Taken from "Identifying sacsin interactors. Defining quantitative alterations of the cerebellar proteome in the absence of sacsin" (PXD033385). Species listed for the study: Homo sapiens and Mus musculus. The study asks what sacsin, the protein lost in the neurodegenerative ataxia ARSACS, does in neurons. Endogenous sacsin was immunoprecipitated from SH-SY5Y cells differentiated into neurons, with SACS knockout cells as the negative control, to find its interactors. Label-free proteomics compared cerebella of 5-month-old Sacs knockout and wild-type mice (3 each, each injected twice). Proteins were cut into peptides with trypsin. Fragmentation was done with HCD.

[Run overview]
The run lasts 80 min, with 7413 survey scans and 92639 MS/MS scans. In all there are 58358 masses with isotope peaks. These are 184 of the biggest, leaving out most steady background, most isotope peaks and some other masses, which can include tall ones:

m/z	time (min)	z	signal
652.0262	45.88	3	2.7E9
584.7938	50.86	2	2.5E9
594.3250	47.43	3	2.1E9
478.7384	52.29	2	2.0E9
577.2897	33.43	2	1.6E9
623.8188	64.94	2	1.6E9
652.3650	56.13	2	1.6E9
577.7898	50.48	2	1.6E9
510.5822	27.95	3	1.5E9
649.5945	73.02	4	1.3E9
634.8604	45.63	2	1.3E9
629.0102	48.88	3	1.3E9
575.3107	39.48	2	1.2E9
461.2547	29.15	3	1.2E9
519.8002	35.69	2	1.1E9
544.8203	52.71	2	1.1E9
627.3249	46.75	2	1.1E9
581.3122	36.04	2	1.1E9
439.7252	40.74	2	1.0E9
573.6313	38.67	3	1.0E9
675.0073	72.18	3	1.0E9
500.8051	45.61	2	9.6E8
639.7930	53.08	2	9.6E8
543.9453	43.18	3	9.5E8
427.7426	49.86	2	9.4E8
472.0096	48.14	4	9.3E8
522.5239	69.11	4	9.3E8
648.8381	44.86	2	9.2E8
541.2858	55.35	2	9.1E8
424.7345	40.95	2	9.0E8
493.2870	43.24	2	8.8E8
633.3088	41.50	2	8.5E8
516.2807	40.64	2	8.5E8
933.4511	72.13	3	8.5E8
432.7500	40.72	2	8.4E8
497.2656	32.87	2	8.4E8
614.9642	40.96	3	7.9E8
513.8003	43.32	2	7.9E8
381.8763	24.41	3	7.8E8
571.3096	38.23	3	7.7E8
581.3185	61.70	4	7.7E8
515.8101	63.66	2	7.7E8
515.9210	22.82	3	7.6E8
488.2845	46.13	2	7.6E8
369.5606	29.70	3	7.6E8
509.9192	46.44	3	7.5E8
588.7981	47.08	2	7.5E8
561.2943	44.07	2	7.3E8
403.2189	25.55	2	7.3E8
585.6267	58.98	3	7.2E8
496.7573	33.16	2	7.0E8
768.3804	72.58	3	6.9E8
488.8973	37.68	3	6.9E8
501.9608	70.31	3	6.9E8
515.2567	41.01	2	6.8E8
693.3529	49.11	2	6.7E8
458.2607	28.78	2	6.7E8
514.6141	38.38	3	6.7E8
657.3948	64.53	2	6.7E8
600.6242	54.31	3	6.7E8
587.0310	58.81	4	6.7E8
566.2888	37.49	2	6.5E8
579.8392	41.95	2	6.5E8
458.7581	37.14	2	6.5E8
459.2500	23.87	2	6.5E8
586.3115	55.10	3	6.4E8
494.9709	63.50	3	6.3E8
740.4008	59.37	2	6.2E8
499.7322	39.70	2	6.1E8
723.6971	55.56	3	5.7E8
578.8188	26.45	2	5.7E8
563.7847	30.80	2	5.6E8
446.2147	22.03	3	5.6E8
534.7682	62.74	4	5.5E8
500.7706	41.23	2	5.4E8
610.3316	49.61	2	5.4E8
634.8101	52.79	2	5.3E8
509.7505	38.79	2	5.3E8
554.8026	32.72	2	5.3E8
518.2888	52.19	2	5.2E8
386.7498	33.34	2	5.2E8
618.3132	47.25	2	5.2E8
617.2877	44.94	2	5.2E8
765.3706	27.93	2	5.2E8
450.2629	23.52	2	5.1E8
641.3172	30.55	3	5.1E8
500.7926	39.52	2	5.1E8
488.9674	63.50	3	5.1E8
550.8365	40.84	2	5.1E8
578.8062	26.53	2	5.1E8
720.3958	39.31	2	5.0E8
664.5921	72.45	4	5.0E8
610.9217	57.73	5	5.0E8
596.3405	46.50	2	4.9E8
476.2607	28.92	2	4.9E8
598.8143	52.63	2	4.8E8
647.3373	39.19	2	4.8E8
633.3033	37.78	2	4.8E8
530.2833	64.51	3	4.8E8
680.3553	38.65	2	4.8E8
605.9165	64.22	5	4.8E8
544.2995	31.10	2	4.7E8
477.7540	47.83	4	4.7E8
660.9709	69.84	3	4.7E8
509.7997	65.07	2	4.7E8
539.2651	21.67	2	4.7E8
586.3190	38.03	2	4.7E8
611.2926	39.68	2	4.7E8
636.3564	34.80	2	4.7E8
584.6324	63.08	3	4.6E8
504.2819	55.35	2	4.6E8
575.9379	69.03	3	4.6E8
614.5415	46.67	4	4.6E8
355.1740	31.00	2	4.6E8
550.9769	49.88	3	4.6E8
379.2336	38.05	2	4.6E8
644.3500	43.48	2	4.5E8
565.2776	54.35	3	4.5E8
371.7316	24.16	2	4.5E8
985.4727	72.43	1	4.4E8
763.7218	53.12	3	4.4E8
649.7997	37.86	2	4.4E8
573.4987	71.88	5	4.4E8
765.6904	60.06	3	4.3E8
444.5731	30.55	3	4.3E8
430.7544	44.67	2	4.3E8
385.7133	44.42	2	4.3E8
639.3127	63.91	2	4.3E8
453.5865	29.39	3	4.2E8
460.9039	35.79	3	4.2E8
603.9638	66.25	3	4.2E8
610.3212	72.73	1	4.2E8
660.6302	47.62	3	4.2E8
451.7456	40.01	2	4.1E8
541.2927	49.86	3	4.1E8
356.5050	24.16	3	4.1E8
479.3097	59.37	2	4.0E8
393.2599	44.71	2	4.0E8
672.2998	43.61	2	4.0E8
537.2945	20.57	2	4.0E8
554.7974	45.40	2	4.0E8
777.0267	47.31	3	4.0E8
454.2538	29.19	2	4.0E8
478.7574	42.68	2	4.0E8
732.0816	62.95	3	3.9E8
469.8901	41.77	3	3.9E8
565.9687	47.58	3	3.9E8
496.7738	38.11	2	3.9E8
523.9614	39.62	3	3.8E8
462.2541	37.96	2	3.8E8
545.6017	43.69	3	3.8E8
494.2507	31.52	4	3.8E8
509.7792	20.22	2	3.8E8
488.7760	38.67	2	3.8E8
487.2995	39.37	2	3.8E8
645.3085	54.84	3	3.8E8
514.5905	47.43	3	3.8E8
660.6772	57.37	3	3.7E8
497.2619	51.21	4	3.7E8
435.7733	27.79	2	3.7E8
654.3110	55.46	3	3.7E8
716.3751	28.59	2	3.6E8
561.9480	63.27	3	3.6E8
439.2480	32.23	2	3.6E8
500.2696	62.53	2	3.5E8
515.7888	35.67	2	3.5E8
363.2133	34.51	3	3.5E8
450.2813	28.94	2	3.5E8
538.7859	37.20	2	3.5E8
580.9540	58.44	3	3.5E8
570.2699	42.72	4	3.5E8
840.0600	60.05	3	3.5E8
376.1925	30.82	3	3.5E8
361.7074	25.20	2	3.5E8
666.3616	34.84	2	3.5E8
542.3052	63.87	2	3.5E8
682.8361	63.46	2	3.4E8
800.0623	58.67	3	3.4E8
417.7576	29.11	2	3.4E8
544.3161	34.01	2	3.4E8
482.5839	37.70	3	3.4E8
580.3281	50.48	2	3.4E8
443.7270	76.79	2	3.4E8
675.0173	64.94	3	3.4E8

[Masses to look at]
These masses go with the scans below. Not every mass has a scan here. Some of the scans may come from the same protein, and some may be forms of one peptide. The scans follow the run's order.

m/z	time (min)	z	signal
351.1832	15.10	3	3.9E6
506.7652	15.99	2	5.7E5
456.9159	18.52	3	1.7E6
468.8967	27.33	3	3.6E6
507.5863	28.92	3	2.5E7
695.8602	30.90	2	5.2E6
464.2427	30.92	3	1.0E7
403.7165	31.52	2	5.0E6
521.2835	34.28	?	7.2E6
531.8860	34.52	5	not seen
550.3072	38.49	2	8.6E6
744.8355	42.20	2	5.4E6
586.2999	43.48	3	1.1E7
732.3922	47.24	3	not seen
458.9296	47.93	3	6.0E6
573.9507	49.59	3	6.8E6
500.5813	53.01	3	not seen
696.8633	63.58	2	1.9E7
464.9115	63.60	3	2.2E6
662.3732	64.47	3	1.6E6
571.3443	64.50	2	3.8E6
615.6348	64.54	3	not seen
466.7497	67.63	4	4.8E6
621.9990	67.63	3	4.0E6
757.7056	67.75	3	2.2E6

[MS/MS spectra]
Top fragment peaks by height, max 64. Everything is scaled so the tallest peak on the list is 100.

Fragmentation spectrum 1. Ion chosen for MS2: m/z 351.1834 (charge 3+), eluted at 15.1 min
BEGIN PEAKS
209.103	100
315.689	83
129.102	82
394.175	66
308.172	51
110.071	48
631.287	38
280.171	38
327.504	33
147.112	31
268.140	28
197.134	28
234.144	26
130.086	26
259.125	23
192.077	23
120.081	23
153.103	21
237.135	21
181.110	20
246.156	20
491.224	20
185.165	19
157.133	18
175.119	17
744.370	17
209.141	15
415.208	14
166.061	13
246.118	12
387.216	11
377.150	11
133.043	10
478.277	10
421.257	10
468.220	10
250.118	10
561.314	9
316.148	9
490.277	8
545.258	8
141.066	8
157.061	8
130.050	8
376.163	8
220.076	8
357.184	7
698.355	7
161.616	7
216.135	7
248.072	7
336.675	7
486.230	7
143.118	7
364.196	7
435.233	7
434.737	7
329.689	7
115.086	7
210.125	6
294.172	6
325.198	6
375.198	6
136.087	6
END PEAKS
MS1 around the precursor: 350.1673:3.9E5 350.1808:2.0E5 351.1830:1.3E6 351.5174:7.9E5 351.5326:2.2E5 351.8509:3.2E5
Putative peptide: AHVIGT(-h2o)PC(cam)SK
Conf.: 0.90
From: Oligodendrocyte-myelin glycoprotein (Omg, Q63912)
Fragment assignments: y1 +K at 147.112, y2 +S at 234.144, y3 +C(cam) at 394.175, y4 +P at 491.224, y4^2+ at 246.118, y6 +GT(-h2o) at 631.287, y6^2+ at 316.148, y7 +I at 744.370, y9^3+ +HV at 327.504, b2 +AH at 209.103, b3 +V at 308.172, b4 +I at 421.257, b5 +G at 478.277, b6 +T(-h2o) at 561.314, b7^2+ +P at 329.689, y1-H2O at 129.102, y1-NH3 at 130.086, y2-H2O at 216.135, y3-H2O at 376.163, y3-NH3 at 377.150, a2 at 181.110, int(GT(-h2o)) at 141.066, int(HV-CO) at 209.141, int(C(cam)S-CO) at 220.076, int(HV) at 237.135, int(C(cam)S) at 248.072, Imm-H at 110.071, Imm-C(cam) at 133.043

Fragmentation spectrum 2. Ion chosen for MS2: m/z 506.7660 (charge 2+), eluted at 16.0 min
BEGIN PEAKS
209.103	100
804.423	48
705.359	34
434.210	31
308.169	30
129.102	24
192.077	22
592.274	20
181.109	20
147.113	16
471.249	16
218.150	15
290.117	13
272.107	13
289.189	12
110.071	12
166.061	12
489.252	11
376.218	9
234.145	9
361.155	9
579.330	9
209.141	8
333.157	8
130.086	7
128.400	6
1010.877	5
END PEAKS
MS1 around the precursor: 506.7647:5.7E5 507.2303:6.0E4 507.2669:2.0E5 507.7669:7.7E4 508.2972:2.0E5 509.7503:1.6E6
Compared with scan 1, the neutral mass is about 39.01 Da lighter. Recurring here: that scan's b2, b3, y1 and y2. Moved by the same mass: that scan's y6 to 592.274, y7 to 705.359.
Putative peptide: AHVIGTPCSK
Conf.: 0.99
From: Oligodendrocyte-myelin glycoprotein (Omg, Q63912)
Fragment assignments: y1 +K at 147.113, y2 +S at 234.145, y4 +PC at 434.210, y6 +GT at 592.274, y7 +I at 705.359, y8 +V at 804.423, y9^2+ +H at 471.249, b2 +AH at 209.103, b3 +V at 308.169, b6 +IGT at 579.330, y1-H2O at 129.102, y1-NH3 at 130.086, a2 at 181.109, Imm-H at 110.071

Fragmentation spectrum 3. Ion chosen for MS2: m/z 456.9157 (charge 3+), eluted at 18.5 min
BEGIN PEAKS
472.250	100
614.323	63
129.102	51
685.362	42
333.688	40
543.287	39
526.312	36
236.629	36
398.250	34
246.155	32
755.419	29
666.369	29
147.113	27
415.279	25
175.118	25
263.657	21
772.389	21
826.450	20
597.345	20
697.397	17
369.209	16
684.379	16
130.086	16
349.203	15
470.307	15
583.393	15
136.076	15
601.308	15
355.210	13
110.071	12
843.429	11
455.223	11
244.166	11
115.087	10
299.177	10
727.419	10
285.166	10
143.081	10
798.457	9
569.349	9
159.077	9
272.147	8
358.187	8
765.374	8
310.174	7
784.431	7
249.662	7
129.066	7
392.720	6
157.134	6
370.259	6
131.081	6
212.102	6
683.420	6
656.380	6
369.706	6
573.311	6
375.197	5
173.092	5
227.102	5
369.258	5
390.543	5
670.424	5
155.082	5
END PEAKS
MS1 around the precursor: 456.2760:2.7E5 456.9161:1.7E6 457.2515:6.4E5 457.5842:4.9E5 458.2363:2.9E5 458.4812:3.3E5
Putative peptide: RAGLQASAAAPEAR
Conf.: 0.99
From: AMP deaminase 2 (Ampd2, Q9DBT5)
Fragment assignments: y1 +R at 175.118, y2 +A at 246.155, y3 +E at 375.197, y4 +P at 472.250, y4^2+ at 236.629, y5 +A at 543.287, y5^2+ at 272.147, y6 +A at 614.323, y7 +A at 685.362, y8 +S at 772.389, y9 +A at 843.429, b3 +RAG at 285.166, b4 +L at 398.250, b5 +Q at 526.312, b5^2+ at 263.657, b6 +A at 597.345, b6^2+ at 299.177, b7 +S at 684.379, b8 +A at 755.419, b9 +A at 826.450, y4-NH3 at 455.223, b7-H2O at 666.369, b7-H2O^2+ at 333.688, b8-H2O^2+ at 369.209, a6 at 569.349, a7 at 656.380, a8 at 727.419, a9 at 798.457, int(AA-CO) at 115.087, int(AG) at 129.066, int(AS-CO) at 131.081, int(AA) at 143.081, int(AS) at 159.077, int(PE) at 227.102

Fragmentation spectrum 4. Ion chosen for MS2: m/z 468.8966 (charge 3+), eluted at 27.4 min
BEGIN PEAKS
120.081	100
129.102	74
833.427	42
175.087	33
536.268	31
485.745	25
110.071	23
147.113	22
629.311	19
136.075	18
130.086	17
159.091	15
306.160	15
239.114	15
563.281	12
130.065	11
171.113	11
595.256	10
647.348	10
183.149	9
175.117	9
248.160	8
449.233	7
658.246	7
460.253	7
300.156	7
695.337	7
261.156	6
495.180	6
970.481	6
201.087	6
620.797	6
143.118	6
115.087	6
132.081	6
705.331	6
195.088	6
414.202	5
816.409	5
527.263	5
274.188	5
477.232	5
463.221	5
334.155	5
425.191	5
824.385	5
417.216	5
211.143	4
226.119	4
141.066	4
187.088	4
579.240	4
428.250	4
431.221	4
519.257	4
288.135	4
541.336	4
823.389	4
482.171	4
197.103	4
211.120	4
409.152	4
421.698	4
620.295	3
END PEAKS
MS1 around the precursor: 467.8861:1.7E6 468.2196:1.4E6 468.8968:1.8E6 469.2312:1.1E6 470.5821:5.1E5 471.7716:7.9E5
Putative peptide: FWTHWNRETK
Conf.: 0.99
From: Splicing factor 3A subunit 2 (SF3A2, Q15428, Homo sapiens)
Fragment assignments: y1 +K at 147.113, y2 +T at 248.160, y5 +NRE at 647.348, y6 +W at 833.427, y6^2+ at 417.216, y7 +H at 970.481, y7^2+ at 485.745, y8^2+ +T at 536.268, y9^2+ +W at 629.311, b2 +FW at 334.155, y1-H2O at 129.102, y1-NH3 at 130.086, y7-NH3^2+ at 477.232, y8-H2O^2+ at 527.263, a2 at 306.160, parent-NH3^3+ at 463.221, int(TH-CO) at 211.120, int(TH) at 239.114, int(WT) at 288.135, int(WTH) at 425.191, Imm-H at 110.071, Imm-F at 120.081, Imm-W at 159.091

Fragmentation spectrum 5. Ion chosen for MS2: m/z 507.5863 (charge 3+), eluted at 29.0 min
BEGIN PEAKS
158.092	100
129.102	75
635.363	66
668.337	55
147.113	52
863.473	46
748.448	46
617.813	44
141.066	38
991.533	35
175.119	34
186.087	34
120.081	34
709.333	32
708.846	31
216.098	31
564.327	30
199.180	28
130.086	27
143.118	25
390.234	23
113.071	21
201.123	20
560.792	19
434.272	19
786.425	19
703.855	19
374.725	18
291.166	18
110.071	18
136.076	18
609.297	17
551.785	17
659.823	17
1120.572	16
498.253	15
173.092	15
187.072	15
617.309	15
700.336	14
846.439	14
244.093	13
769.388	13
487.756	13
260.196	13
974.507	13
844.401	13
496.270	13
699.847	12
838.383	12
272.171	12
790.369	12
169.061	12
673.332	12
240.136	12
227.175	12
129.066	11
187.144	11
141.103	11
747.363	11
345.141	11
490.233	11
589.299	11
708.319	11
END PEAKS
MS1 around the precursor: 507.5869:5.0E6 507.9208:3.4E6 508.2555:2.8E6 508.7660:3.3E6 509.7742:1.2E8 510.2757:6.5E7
Putative peptide: NATNEQDLANRFK
Conf.: 0.99
From: Catenin alpha-2 (Ctnna2, Q61301)
Fragment assignments: y1 +K at 147.113, y4 +NRF at 564.327, y5 +A at 635.363, y6 +L at 748.448, y6^2+ at 374.725, y7 +D at 863.473, y8 +Q at 991.533, y8^2+ at 496.270, y9 +E at 1120.572, y9^2+ at 560.792, y10^2+ +N at 617.813, y11^2+ +T at 668.337, y12^2+ +A at 703.855, b2 +NA at 186.087, y1-H2O at 129.102, y1-NH3 at 130.086, y8-NH3 at 974.507, y8-NH3^2+ at 487.756, y9-H2O^2+ at 551.785, y10-NH3^2+ at 609.297, y11-NH3^2+ at 659.823, b2-NH3 at 169.061, a2 at 158.092, int(AT) at 173.092, int(TN) at 216.098, int(NE) at 244.093, int(TNE) at 345.141, Imm-F at 120.081

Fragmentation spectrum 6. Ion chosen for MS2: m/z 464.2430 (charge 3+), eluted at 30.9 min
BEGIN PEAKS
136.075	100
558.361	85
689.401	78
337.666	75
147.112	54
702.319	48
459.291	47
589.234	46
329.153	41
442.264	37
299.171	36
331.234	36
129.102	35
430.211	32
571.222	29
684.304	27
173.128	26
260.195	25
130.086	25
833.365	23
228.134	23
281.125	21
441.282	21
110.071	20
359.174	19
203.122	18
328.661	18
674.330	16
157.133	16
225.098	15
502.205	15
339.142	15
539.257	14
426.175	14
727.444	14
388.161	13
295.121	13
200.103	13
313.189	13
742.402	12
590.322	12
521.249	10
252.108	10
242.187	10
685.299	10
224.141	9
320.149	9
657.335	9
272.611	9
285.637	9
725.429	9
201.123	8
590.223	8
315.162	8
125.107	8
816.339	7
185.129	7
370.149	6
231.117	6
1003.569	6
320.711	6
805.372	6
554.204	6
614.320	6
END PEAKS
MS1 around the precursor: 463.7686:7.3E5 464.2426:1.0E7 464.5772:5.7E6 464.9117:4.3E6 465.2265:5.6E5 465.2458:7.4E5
Putative peptide: YSHNSLMVQAIK
Conf.: 0.99
From: WD repeat-containing protein 7 (Wdr7, Q920I9)
Fragment assignments: y1 +K at 147.112, y2 +I at 260.195, y3 +A at 331.234, y4 +Q at 459.291, y5 +V at 558.361, y6 +M at 689.401, y9 +NSL at 1003.569, b3 +YSH at 388.161, b4 +N at 502.205, b5 +S at 589.234, b5^2+ at 295.121, b6 +L at 702.319, b7 +M at 833.365, y1-H2O at 129.102, y1-NH3 at 130.086, y2-H2O at 242.187, y4-H2O at 441.282, y4-NH3 at 442.264, b3-H2O at 370.149, b5-H2O at 571.222, b6-H2O at 684.304, b6-NH3 at 685.299, b7-NH3 at 816.339, int(AI-CO) at 157.133, int(SL-CO) at 173.128, int(AI) at 185.129, int(QA) at 200.103, int(SL) at 201.123, int(MV-CO) at 203.122, int(SH) at 225.098, int(VQ) at 228.134, int(MV) at 231.117, int(HN) at 252.108, int(VQA) at 299.171, int(QAI) at 313.189, int(SHN) at 339.142, int(MVQ) at 359.174, int(SHNS) at 426.175, int(MVQA) at 430.211, Imm-H at 110.071, Imm-Y at 136.075

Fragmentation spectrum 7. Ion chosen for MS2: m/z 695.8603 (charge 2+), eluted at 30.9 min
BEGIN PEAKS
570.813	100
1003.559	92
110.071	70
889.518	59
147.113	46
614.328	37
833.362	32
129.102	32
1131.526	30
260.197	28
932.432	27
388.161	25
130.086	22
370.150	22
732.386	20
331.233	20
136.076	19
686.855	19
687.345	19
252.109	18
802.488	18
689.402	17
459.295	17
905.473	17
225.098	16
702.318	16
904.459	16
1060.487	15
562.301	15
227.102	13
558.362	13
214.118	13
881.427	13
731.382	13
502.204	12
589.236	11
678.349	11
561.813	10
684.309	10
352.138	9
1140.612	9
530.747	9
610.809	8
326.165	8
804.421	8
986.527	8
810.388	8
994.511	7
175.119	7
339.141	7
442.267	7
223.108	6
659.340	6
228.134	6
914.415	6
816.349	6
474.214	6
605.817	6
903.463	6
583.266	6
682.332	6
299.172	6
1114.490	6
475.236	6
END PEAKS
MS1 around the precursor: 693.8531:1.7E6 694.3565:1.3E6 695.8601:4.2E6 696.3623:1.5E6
The same neutral mass as scan 6, at another charge and at about the same time. The peaks in common include that scan's b7, y1, y2, y3, y4, y5, y6 and y9.
Putative peptide: YSHNSLMVQAIK
Conf.: 0.99
From: WD repeat-containing protein 7 (Wdr7, Q920I9)
Fragment assignments: y1 +K at 147.113, y2 +I at 260.197, y3 +A at 331.233, y4 +Q at 459.295, y5 +V at 558.362, y6 +M at 689.402, y7 +L at 802.488, y8 +S at 889.518, y9 +N at 1003.559, y10 +H at 1140.612, y10^2+ at 570.813, y11^2+ +S at 614.328, b3 +YSH at 388.161, b4 +N at 502.204, b5 +S at 589.236, b6 +L at 702.318, b7 +M at 833.362, b8 +V at 932.432, b9 +Q at 1060.487, b9^2+ at 530.747, b10 +A at 1131.526, y1-H2O at 129.102, y1-NH3 at 130.086, y4-NH3 at 442.267, y9-NH3 at 986.527, y10-H2O^2+ at 561.813, y10-NH3^2+ at 562.301, y11-NH3^2+ at 605.817, b3-H2O at 370.150, b6-H2O at 684.309, b8-H2O at 914.415, b10-NH3 at 1114.490, a2 at 223.108, parent-H2O^2+ at 686.855, parent-NH3^2+ at 687.345, int(SH) at 225.098, int(VQ) at 228.134, int(HN) at 252.109, int(VQA) at 299.172, int(SHN) at 339.141, Imm-H at 110.071, Imm-Y at 136.076

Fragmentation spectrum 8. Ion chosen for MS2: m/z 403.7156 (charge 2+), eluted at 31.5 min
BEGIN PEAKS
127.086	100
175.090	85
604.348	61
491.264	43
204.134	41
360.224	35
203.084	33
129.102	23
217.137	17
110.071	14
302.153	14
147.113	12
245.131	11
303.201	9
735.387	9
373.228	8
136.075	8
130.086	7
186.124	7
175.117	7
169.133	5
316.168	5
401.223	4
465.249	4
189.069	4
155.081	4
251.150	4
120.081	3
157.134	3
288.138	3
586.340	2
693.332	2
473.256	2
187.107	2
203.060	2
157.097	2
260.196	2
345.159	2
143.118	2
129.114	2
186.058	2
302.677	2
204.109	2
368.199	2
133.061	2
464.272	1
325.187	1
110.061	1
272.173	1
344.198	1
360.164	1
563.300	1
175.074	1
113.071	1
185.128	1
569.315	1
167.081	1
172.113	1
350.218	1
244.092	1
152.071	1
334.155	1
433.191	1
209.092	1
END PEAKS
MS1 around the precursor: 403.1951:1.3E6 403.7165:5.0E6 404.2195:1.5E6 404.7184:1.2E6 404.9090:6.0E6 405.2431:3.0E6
Putative peptide: AMLMGVGK
Conf.: 0.99
From: Diacylglycerol kinase gamma (Dgkg, Q91WG7)
Fragment assignments: y1 +K at 147.113, y2 +G at 204.134, y3 +V at 303.201, y4 +G at 360.224, y5 +M at 491.264, y6 +L at 604.348, y6^2+ at 302.677, y7 +M at 735.387, y7^2+ at 368.199, b2 +AM at 203.084, b3 +L at 316.168, y1-H2O at 129.102, y1-NH3 at 130.086, y2-H2O at 186.124, y2-NH3 at 187.107, a2 at 175.090, int(GV) at 157.097, int(MG) at 189.069, int(ML-CO) at 217.137, int(ML) at 245.131, int(MGV) at 288.138, int(LMG) at 302.153, int(MGVG) at 345.159, int(LMGV) at 401.223, int(MLMG) at 433.191

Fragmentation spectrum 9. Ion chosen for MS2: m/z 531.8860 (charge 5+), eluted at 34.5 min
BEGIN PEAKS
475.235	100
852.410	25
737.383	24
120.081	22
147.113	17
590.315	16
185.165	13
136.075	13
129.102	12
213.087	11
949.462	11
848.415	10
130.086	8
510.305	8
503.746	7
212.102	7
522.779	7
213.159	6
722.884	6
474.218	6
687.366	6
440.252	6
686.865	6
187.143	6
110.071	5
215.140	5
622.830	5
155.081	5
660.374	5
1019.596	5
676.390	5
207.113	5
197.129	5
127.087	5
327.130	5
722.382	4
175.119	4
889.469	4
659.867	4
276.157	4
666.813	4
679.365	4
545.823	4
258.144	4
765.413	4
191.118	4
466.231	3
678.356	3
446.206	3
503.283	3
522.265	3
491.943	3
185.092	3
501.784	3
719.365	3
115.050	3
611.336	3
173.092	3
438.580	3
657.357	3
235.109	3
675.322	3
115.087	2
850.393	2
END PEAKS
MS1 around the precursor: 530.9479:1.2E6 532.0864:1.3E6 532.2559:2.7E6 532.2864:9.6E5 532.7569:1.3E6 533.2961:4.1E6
Putative peptide: IVAERPGTNSTGPGPMAPPRAPGPLSK
Conf.: 0.90
From: Transcription intermediary factor 1-beta (Trim28, Q62318)
Fragment assignments: y1 +K at 147.113, y10 at 1019.596, y10^2+ at 510.305, y11^2+ +A at 545.823, y12^2+ +M at 611.336, y13^2+ +P at 659.867, y13^3+ at 440.252, y16^2+ +GPG at 765.413, b2 +IV at 213.159, y1-H2O at 129.102, y1-NH3 at 130.086, y10-NH3^2+ at 501.784, y14-H2O^2+ at 679.365, a2 at 185.165, y13^2+ isotope at 660.374
Further peaks fit a co-eluting peptide: GGPDFSNLEK, charge 2, m/z 532.26; its peaks: b2 at 115.050, b3 at 212.102, y2 at 276.157, b4 at 327.130, y4 at 503.283, y5 at 590.315, y6 at 737.383, y7 at 852.410, y8 at 949.462

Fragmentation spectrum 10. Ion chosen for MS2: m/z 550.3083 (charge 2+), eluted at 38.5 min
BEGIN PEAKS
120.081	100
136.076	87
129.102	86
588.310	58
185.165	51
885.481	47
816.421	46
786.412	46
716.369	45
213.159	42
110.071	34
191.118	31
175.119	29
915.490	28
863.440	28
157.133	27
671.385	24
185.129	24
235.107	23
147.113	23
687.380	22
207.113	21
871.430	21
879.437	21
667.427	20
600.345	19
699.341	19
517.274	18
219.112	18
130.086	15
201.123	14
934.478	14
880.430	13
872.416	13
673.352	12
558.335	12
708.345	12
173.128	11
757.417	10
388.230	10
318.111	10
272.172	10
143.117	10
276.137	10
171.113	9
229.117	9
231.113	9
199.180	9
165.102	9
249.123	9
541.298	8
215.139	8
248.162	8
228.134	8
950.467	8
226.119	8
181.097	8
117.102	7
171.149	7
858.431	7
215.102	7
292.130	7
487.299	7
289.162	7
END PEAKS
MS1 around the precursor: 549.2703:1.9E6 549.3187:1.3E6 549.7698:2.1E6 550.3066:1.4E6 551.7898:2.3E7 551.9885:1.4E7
Putative peptide: ALVEEALAQR
Conf.: 0.90
From: MYG1 exonuclease (Myg1, Q9JK81)
Fragment assignments: y1 +R at 175.119, y4 +LAQ at 487.299, y5 +A at 558.335, y6 +E at 687.380, y7 +E at 816.421, y8 +V at 915.490, b2 +AL at 185.129, a2 at 157.133

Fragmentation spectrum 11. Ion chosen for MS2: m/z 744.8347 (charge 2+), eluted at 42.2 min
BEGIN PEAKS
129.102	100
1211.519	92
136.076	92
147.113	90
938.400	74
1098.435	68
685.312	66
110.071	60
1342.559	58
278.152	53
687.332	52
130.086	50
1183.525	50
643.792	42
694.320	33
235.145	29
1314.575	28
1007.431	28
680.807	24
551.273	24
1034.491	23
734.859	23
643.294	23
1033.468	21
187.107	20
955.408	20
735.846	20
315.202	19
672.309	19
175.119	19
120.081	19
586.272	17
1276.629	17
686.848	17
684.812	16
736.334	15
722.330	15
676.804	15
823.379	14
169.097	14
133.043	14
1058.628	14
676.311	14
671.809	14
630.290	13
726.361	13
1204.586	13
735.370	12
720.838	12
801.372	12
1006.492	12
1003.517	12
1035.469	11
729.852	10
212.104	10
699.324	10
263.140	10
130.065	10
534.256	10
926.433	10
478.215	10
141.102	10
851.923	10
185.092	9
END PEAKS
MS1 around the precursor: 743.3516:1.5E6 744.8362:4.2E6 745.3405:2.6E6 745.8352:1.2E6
Putative peptide: DVYRGMTDC(cam)LMK
Conf.: 0.99
From: Mitochondrial glutamate carrier 2 (Slc25a18, Q9DB41)
Fragment assignments: y1 +K at 147.113, y2 +M at 278.152, y4 +C(cam)L at 551.273, y8 at 955.408, y8^2+ at 478.215, y11^2+ +VYR at 687.332, b6 at 722.330, b7 +T at 823.379, b8 +D at 938.400, b9 +C(cam) at 1098.435, b10 +L at 1211.519, b11 +M at 1342.559, y1-H2O at 129.102, y1-NH3 at 130.086, a2 at 187.107, a10 at 1183.525, parent-NH3^2+ at 736.334, int(VY-CO) at 235.145, int(VY) at 263.140, Imm-C(cam) at 133.043, Imm-Y at 136.076

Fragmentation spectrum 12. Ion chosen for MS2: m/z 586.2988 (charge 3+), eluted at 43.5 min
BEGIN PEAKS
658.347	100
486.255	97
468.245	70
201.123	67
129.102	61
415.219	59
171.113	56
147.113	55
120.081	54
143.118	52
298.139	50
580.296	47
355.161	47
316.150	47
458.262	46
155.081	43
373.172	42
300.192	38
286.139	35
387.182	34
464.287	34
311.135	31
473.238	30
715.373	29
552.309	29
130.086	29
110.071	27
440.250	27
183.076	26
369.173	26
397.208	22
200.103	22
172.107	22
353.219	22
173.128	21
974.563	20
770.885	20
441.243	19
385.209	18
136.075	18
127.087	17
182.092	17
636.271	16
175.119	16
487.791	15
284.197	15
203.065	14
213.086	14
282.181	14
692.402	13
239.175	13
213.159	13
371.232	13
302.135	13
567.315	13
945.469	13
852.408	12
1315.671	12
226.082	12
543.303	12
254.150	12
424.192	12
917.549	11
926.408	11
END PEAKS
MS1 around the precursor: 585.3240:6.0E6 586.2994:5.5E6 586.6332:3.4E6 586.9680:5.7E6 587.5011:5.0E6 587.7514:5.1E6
Putative peptide: QAQNPDEGPKLDLGFK
Conf.: 0.99
From: Adaptin ear-binding coat-associated protein 2 (Necap2, Q9D1J1)
Fragment assignments: y1 +K at 147.113, y4 +LGF at 464.287, y6 +LD at 692.402, y8 +PK at 917.549, y9 +G at 974.563, y9^2+ at 487.791, y10^2+ +E at 552.309, y12 +PD at 1315.671, y12^2+ at 658.347, y13^2+ +N at 715.373, b2 +QA at 200.103, y1-H2O at 129.102, y1-NH3 at 130.086, y10-H2O^2+ at 543.303, y14-NH3^2+ at 770.885, b2-H2O at 182.092, b2-NH3 at 183.076, b3-NH3 at 311.135, b4-H2O at 424.192, b6-H2O at 636.271, a2 at 172.107, parent-H2O^3+ at 580.296, int(DLG) at 286.139, Imm-F at 120.081

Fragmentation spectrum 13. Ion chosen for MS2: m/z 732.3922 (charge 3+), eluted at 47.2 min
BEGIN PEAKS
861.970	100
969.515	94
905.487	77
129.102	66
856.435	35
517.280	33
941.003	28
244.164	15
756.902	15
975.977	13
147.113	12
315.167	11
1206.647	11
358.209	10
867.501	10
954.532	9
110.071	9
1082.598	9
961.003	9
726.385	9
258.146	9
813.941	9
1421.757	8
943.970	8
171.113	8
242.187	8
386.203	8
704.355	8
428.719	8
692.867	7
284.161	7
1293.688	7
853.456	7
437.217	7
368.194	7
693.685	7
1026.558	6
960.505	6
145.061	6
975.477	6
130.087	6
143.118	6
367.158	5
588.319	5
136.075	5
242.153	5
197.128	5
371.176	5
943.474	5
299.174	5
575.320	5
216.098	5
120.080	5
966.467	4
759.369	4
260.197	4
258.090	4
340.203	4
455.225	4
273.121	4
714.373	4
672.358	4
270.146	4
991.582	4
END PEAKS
Putative peptide: SGLGASPLQSAR(me)SLPGNAPC(cam)LK
Conf.: 0.80
From: AMP deaminase 2 (Ampd2, Q9DBT5), if the peptide is right
Fragment assignments: y1 +K at 147.113, y2 +L at 260.197, y4 +PC(cam) at 517.280, y5 +A at 588.319, y8 +PGN at 856.435, y8^2+ at 428.719, y13^2+ at 692.867, y14^2+ +Q at 756.902, y16^2+ +PL at 861.970, y17^2+ +S at 905.487, y18^2+ +A at 941.003, b2 +SG at 145.061, b3 +L at 258.146, b4 +G at 315.167, b5 +A at 386.203, y1-H2O at 129.102, y1-NH3 at 130.087, y2-H2O at 242.187, y16-NH3^2+ at 853.456, y19-H2O^2+ at 960.505, y19-NH3^2+ at 961.003, b5-H2O at 368.194, b6-H2O at 455.225, a5 at 358.209, parent-H2O^3+ at 726.385, int(GL-CO) at 143.118, int(GL) at 171.113, int(QS) at 216.098, int(PC(cam)) at 258.090, int(GLGA) at 299.174, int(PC(cam)L) at 371.176, int(PGNAP) at 437.217

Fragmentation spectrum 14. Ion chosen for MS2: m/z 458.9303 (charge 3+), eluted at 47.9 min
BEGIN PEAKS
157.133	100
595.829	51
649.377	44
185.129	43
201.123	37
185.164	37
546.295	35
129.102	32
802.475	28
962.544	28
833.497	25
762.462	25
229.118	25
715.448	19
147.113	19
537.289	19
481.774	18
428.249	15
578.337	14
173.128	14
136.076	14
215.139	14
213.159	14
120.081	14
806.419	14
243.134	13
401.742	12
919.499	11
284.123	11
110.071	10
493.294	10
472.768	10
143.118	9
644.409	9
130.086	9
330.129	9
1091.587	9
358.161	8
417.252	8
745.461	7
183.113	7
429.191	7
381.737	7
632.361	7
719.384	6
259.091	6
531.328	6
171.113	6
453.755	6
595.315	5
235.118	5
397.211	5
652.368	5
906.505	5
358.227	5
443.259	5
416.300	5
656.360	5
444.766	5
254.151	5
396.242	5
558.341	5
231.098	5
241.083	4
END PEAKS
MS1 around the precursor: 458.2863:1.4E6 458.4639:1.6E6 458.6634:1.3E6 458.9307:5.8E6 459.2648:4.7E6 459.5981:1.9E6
Compared with scan 10, this peptide measures about 275.17 Da heavier. Shared peaks include scan 10's b2. Shifted by that mass: that scan's y4 to 762.462 (y6 here), y5 to 833.497 (y7 here), y6 to 962.544 (y8 here), y7 to 1091.587 (y9 here).
Putative peptide: ALVEEALAQRFK
Conf.: 0.99
From: MYG1 exonuclease (Myg1, Q9JK81)
Fragment assignments: y1 +K at 147.113, y4 +QRF at 578.337, y5 +A at 649.377, y6 +L at 762.462, y6^2+ at 381.737, y7 +A at 833.497, y7^2+ at 417.252, y8 +E at 962.544, y8^2+ at 481.774, y9 +E at 1091.587, y9^2+ at 546.295, y10^2+ +V at 595.829, y11^2+ +L at 652.368, b2 +AL at 185.129, y1-H2O at 129.102, y1-NH3 at 130.086, y8-H2O^2+ at 472.768, y9-H2O^2+ at 537.289, a2 at 157.133, int(LV-CO) at 185.164, int(VE-CO) at 201.123, int(LV) at 213.159, int(VE) at 229.118, int(EE-CO) at 231.098, int(EE-H2O) at 241.083, int(EE) at 259.091, int(EEA) at 330.129, int(VEE) at 358.161, Imm-F at 120.081

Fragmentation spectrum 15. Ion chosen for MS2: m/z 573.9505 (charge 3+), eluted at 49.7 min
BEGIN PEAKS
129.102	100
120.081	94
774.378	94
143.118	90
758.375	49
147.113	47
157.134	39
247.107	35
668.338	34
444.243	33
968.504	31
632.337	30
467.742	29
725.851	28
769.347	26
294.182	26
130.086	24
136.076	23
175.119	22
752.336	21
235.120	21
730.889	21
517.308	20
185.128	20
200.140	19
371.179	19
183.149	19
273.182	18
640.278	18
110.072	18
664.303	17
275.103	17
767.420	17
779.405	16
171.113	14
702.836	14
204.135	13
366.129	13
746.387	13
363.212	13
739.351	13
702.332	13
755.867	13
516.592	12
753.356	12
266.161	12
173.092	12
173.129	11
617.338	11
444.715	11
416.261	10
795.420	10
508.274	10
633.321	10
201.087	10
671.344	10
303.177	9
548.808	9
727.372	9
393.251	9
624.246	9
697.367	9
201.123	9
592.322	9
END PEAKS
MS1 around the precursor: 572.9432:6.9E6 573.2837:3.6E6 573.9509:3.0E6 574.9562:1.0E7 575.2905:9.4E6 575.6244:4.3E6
Putative peptide: (pyro)-QYDPHKPISYDVFK
Conf.: 0.99
From: Diacylglycerol kinase gamma (Dgkg, Q91WG7)
Fragment assignments: y1 +K at 147.113, y2 +F at 294.182, y3 +V at 393.251, y4 +D at 508.274, y5 +Y at 671.344, y6 +S at 758.375, y8 +PI at 968.504, y9^2+ +K at 548.808, y10^2+ +H at 617.338, y11^3+ +P at 444.243, b2 +(pyro)-QY at 275.103, b5 +DPH at 624.246, b6 +K at 752.336, b11^2+ at 664.303, y1-H2O at 129.102, y1-NH3 at 130.086, y6-NH3^2+ at 371.179, a2 at 247.107, int(PHK) at 363.212, int(SYD) at 366.129, Imm-H at 110.072, Imm-F at 120.081, Imm-Y at 136.076
Further peaks fit a co-eluting peptide: GIPDDRDGLFDTIQR, charge 3, m/z 573.29; its peaks: b2 at 171.113, y1 at 175.119, y2 at 303.177, y3 at 416.261, y4 at 517.308, y5 at 632.337, b7 at 769.347, y6 at 779.405

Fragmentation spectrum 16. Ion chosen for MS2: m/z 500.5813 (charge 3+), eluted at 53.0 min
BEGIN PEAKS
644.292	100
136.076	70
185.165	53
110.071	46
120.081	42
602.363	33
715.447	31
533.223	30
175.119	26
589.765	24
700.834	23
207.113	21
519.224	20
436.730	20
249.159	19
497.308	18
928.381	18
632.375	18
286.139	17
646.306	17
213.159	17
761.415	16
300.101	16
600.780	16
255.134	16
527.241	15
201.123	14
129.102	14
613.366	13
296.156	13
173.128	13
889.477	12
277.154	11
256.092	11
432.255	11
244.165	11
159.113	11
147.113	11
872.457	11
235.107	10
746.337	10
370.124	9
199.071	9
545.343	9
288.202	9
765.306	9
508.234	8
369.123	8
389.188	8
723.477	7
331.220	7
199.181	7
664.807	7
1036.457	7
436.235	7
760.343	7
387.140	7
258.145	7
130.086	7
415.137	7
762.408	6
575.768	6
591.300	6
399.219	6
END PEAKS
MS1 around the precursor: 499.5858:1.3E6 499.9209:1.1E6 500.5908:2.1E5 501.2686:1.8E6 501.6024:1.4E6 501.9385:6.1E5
Putative peptide: VLSFFEADMERR
Conf.: 0.99
From: KIF-binding protein (Kifbp, Q6ZPU9)
Fragment assignments: y1 +R at 175.119, y2 +R at 331.220, y4 +ME at 591.300, y4^2+ at 296.156, y6^2+ +AD at 389.188, y8^2+ +FE at 527.241, y9^2+ +F at 600.780, y10^2+ +S at 644.292, y11^2+ +L at 700.834, b2 +VL at 213.159, y6-NH3 at 760.343, y8-NH3 at 1036.457, a2 at 185.165, Imm-F at 120.081

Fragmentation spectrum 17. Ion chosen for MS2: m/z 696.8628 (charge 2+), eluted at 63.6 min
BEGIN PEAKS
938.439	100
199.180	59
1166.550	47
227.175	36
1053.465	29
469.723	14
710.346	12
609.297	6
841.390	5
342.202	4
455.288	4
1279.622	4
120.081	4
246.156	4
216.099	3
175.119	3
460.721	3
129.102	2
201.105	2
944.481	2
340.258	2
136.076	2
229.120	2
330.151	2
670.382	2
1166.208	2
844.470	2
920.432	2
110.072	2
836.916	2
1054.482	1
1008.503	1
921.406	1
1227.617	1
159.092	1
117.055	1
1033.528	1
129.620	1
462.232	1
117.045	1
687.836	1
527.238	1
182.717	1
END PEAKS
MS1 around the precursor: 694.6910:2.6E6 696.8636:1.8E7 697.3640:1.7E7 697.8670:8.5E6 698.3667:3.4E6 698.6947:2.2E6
Putative peptide: IILDPMTFSEAR
Conf.: 0.99
From: Catenin alpha-2 (Ctnna2, Q61301)
Fragment assignments: y1 +R at 175.119, y2 +A at 246.156, y4 +SE at 462.232, y5 +F at 609.297, y6 +T at 710.346, y7 +M at 841.390, y8 +P at 938.439, y8^2+ at 469.723, y9 +D at 1053.465, y9^2+ at 527.238, y10 +L at 1166.550, b2 +II at 227.175, b3 +L at 340.258, b4 +D at 455.288, y8-H2O at 920.432, y8-NH3 at 921.406, y8-H2O^2+ at 460.721, a2 at 199.180, int(LD) at 229.120, int(ILD) at 342.202, Imm-F at 120.081

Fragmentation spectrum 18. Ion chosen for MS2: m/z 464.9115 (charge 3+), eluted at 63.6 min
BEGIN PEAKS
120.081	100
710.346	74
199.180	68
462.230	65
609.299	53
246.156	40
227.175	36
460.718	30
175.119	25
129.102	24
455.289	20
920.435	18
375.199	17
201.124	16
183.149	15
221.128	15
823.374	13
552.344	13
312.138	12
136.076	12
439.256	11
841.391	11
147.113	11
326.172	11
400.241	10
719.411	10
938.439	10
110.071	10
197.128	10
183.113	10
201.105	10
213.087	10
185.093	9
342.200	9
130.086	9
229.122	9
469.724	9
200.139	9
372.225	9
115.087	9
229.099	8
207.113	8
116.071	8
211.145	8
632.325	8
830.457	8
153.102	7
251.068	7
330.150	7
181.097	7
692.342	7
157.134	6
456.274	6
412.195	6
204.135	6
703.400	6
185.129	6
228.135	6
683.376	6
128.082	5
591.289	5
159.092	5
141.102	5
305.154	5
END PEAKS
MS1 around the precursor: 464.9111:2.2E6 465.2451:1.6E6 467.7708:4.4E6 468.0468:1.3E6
The same neutral mass as scan 17, at another charge and at about the same time. Recurring here: scan 17's y1, y2, y4, y5, y6, y7, y8 and y8^2+.
Putative peptide: IILDPMTFSEAR
Conf.: 0.99
From: Catenin alpha-2 (Ctnna2, Q61301)
Fragment assignments: y1 +R at 175.119, y2 +A at 246.156, y3 +E at 375.199, y4 +S at 462.230, y5 +F at 609.299, y5^2+ at 305.154, y6 +T at 710.346, y7 +M at 841.391, y8 +P at 938.439, y8^2+ at 469.724, b2 +II at 227.175, b4 +LD at 455.289, b5 +P at 552.344, b6 +M at 683.376, y5-H2O at 591.289, y6-H2O at 692.342, y7-H2O at 823.374, y7-H2O^2+ at 412.195, y8-H2O at 920.435, y8-H2O^2+ at 460.718, a2 at 199.180, int(DP-CO) at 185.093, int(PM-CO) at 201.105, int(DP) at 213.087, int(PM) at 229.099, int(PMT-H2O) at 312.138, int(LDP) at 326.172, int(PMT) at 330.150, int(ILD) at 342.200, int(ILDP) at 439.256, Imm-F at 120.081

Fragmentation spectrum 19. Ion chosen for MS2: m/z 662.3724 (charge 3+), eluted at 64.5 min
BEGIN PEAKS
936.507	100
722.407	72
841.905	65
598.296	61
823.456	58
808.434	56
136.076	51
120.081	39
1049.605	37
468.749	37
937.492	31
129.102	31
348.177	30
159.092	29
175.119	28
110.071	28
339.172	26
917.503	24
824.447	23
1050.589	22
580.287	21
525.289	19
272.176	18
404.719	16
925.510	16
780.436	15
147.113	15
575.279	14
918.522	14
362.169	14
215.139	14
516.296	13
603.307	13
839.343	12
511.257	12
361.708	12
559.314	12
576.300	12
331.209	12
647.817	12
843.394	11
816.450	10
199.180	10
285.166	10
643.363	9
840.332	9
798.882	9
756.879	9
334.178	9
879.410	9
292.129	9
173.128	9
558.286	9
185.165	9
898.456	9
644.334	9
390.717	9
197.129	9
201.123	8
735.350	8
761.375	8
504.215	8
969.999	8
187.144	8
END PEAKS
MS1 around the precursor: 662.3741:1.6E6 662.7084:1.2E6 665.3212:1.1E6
Putative peptide: RQPESPLQLLTPTYITK
Conf.: 0.99
From: Sentrin-specific protease 8 (Senp8, Q9D2Z4)
Fragment assignments: y1 +K at 147.113, y6 at 722.407, y6^2+ at 361.708, y7 +T at 823.456, b2 +RQ at 285.166, b4 +PE at 511.257, b5 +S at 598.296, b6^2+ +P at 348.177, b7 +L at 808.434, b7^2+ at 404.719, b8^2+ +Q at 468.749, b9^2+ +L at 525.289, y1-H2O at 129.102, y8-H2O at 918.522, b5-H2O at 580.287, b6-H2O^2+ at 339.172, a7 at 780.436, int(LT-CO) at 187.144, int(LT-H2O) at 197.129, int(LT) at 215.139, int(PTY) at 362.169, int(PTYIT) at 576.300, Imm-Y at 136.076

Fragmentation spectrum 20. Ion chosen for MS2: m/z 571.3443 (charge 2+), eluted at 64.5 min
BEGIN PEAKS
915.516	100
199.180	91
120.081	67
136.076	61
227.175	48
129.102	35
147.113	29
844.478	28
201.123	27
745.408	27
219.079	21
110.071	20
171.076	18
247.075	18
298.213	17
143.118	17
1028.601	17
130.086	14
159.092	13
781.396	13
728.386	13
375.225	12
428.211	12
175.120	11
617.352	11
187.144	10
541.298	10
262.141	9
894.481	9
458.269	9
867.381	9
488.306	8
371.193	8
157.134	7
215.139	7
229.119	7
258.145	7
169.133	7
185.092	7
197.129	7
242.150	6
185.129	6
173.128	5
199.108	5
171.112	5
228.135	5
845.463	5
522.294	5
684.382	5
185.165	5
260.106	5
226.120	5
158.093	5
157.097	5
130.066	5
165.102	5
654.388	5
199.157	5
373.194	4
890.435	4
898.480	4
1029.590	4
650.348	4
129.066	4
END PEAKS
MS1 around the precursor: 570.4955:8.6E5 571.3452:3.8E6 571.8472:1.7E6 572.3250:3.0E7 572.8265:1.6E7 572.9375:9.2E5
Putative peptide: LLAVQELLDK
Conf.: 0.99
From: Endonuclease/exonuclease/phosphatase family domain-containing protein 1 (Eepd1, Q3TGW2)
Fragment assignments: y1 +K at 147.113, y2 +D at 262.141, y3 +L at 375.225, y4 +L at 488.306, y5 +E at 617.352, y6 +Q at 745.408, y7 +V at 844.478, y8 +A at 915.516, y9 +L at 1028.601, b2 +LL at 227.175, b3 +A at 298.213, b6 +VQE at 654.388, y1-H2O at 129.102, y1-NH3 at 130.086, y6-NH3 at 728.386, y8-NH3 at 898.480, a2 at 199.180, int(AV-CO) at 143.118, int(LA-CO) at 157.134, int(AV) at 171.112, int(LA) at 185.129, int(LD-CO) at 201.123, int(VQ) at 228.135, int(LD) at 229.119, int(QEL) at 371.193, int(AVQE) at 428.211

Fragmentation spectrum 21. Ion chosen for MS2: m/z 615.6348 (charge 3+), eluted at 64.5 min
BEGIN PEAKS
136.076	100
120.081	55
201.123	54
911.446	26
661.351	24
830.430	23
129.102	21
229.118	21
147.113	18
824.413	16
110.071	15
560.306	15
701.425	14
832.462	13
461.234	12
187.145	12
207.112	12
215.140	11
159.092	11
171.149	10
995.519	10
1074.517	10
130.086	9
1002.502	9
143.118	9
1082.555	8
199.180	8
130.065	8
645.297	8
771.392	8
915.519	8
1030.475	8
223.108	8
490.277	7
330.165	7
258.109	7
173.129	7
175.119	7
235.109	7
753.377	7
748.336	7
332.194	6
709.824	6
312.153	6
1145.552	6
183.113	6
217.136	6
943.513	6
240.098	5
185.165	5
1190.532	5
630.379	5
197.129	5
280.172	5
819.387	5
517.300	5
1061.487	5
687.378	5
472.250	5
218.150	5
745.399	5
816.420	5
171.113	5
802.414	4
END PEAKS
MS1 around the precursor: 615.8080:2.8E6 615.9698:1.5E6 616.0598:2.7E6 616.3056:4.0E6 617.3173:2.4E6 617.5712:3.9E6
Putative peptide: DLTLEQAYSYTVENAK
Conf.: 0.99
From: Tryptophan--tRNA ligase, cytoplasmic (Wars1, P32921)
Fragment assignments: y1 +K at 147.113, y2 +A at 218.150, y3 +N at 332.194, y4 +E at 461.234, y5 +V at 560.306, y6 +T at 661.351, y7 +Y at 824.413, y8 +S at 911.446, y9 +Y at 1074.517, y10 +A at 1145.552, b2 +DL at 229.118, b3 +T at 330.165, b7 at 771.392, y1-H2O at 129.102, y1-NH3 at 130.086, b3-H2O at 312.153, b7-H2O at 753.377, a2 at 201.123, int(LT-CO) at 187.145, int(LT-H2O) at 197.129, int(LT) at 215.140, int(EQ-H2O) at 240.098, int(EQ) at 258.109, Imm-Y at 136.076
Further peaks fit a co-eluting peptide: FSYMAIIEGAK, charge 2, m/z 615.31; its peaks: b2 at 235.109, y5 at 517.300, y6 at 630.379, y8 at 832.462, y9 at 995.519, y10 at 1082.555

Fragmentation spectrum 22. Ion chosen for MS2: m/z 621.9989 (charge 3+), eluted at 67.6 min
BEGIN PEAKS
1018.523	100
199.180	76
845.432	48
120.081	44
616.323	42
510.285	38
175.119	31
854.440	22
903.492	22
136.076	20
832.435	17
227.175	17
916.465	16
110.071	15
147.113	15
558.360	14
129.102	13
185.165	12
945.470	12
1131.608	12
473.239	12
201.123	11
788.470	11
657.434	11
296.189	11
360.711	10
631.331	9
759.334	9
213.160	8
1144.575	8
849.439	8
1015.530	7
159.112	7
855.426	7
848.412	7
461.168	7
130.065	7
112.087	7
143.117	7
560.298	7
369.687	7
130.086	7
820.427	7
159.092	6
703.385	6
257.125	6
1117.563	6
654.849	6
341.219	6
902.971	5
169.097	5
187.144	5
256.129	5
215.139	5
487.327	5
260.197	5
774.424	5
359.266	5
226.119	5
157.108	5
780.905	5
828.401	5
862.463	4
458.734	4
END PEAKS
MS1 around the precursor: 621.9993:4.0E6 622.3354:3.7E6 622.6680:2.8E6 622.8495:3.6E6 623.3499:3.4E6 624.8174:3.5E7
Putative peptide: RFQQAVDAVEEFLRR
Conf.: 0.99
From: Cytokine-like nuclear factor N-PAC (Glyr1, Q922P9)
Fragment assignments: y1 +R at 175.119, y4^2+ +FLR at 296.189, y5^2+ +E at 360.711, y8^2+ +AVE at 510.285, y13^2+ at 780.905, y14^2+ +F at 854.440, b4 at 560.298, b5 +A at 631.331, b7 +VD at 845.432, b8 +A at 916.465, b8^2+ at 458.734, b9 +V at 1015.530, b10 +E at 1144.575, y1-H2O at 157.108, y5-NH3 at 703.385, y6-NH3 at 832.435, y9-NH3 at 1117.563, b7-NH3 at 828.401, parent-NH3^3+ at 616.323, Imm-R-NH3 at 112.087, Imm-F at 120.081
Further peaks fit a co-eluting peptide: LIDDMVAQVLK, charge 2, m/z 622.85; its peaks: y1 at 147.113, b2 at 227.175, y2 at 260.197, y3 at 359.266, y4 at 487.327, y5 at 558.360, y7 at 788.470, y8 at 903.492, y9 at 1018.523, y10 at 1131.608

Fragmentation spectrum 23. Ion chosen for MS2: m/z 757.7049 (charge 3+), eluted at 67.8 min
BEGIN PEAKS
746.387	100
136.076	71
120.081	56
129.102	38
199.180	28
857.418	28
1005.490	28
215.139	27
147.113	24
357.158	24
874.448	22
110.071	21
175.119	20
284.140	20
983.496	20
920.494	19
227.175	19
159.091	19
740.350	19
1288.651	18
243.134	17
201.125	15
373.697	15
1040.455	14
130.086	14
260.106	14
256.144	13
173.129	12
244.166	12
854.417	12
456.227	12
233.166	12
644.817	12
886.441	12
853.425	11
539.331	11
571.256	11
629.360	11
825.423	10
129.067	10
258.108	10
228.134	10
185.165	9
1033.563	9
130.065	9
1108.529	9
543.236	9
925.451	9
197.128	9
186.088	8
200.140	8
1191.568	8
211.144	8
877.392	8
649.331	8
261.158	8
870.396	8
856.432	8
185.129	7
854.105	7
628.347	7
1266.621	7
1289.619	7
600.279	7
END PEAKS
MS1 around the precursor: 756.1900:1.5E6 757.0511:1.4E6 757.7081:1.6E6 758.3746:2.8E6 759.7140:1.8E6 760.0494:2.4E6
Putative peptide: LLPMQVDGEPWMQPQC(cam)TIK
Conf.: 0.90
From: Diacylglycerol kinase gamma (Dgkg, Q91WG7)
Fragment assignments: y1 +K at 147.113, y5 at 649.331, y6 +P at 746.387, y6^2+ at 373.697, y7 +Q at 874.448, y8 +M at 1005.490, y9 +W at 1191.568, y10^2+ +P at 644.817, b2 +LL at 227.175, b9 at 983.496, b11 +PW at 1266.621, y1-H2O at 129.102, y1-NH3 at 130.086, y7-H2O at 856.432, y7-NH3 at 857.418, a2 at 199.180, int(PMQ) at 357.158, int(PMQV) at 456.227, int(PWMQ) at 543.236, int(PMQVD) at 571.256, int(PQC(cam)TI) at 600.279, Imm-W at 159.091

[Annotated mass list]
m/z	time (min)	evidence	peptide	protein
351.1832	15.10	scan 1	AHVIGT(-h2o)PC(cam)SK	Omg
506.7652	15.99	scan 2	AHVIGTPCSK	Omg
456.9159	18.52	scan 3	RAGLQASAAAPEAR	Ampd2
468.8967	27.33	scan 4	FWTHWNRETK	SF3A2
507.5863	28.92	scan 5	NATNEQDLANRFK	Ctnna2
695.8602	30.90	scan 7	YSHNSLMVQAIK	Wdr7
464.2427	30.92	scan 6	YSHNSLMVQAIK	Wdr7
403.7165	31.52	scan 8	AMLMGVGK	Dgkg
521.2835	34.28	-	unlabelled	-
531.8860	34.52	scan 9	IVAERPGTNSTGPGPMAPPRAPGPLSK	Trim28
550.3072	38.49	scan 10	ALVEEALAQR	Myg1
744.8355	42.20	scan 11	DVYRGMTDC(cam)LMK	Slc25a18
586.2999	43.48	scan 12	QAQNPDEGPKLDLGFK	Necap2
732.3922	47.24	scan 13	SGLGASPLQSAR(me)SLPGNAPC(cam)LK (uncertain)	Ampd2, if the peptide is right
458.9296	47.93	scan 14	ALVEEALAQRFK	Myg1
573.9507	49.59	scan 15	(pyro)-QYDPHKPISYDVFK	Dgkg
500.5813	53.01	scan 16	VLSFFEADMERR	Kifbp
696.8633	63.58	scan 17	IILDPMTFSEAR	Ctnna2
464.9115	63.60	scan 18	IILDPMTFSEAR	Ctnna2
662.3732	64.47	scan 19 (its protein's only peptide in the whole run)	RQPESPLQLLTPTYITK	Senp8 (rests on one peptide)
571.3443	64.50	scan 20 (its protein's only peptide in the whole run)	LLAVQELLDK	Eepd1 (rests on one peptide)
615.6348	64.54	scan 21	DLTLEQAYSYTVENAK	Wars1
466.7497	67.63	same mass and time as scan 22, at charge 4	RFQQAVDAVEEFLRR	Glyr1
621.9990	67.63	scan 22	RFQQAVDAVEEFLRR	Glyr1
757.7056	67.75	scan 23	LLPMQVDGEPWMQPQC(cam)TIK	Dgkg

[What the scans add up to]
- Scans 5, 17 and 18: 2 peptides of Catenin alpha-2 (Ctnna2, Q61301). These scans cover residues 165-177 and 287-298 of its 953 residues.
- Scans 8, 15 and 23: 3 peptides of Diacylglycerol kinase gamma (Dgkg, Q91WG7). These scans cover residues 43-56, 287-294 and 740-758 of its 788 residues.
- Scans 10 and 14: 2 peptides of MYG1 exonuclease (Myg1, Q9JK81). These scans cover residues 243-254 of its 380 residues.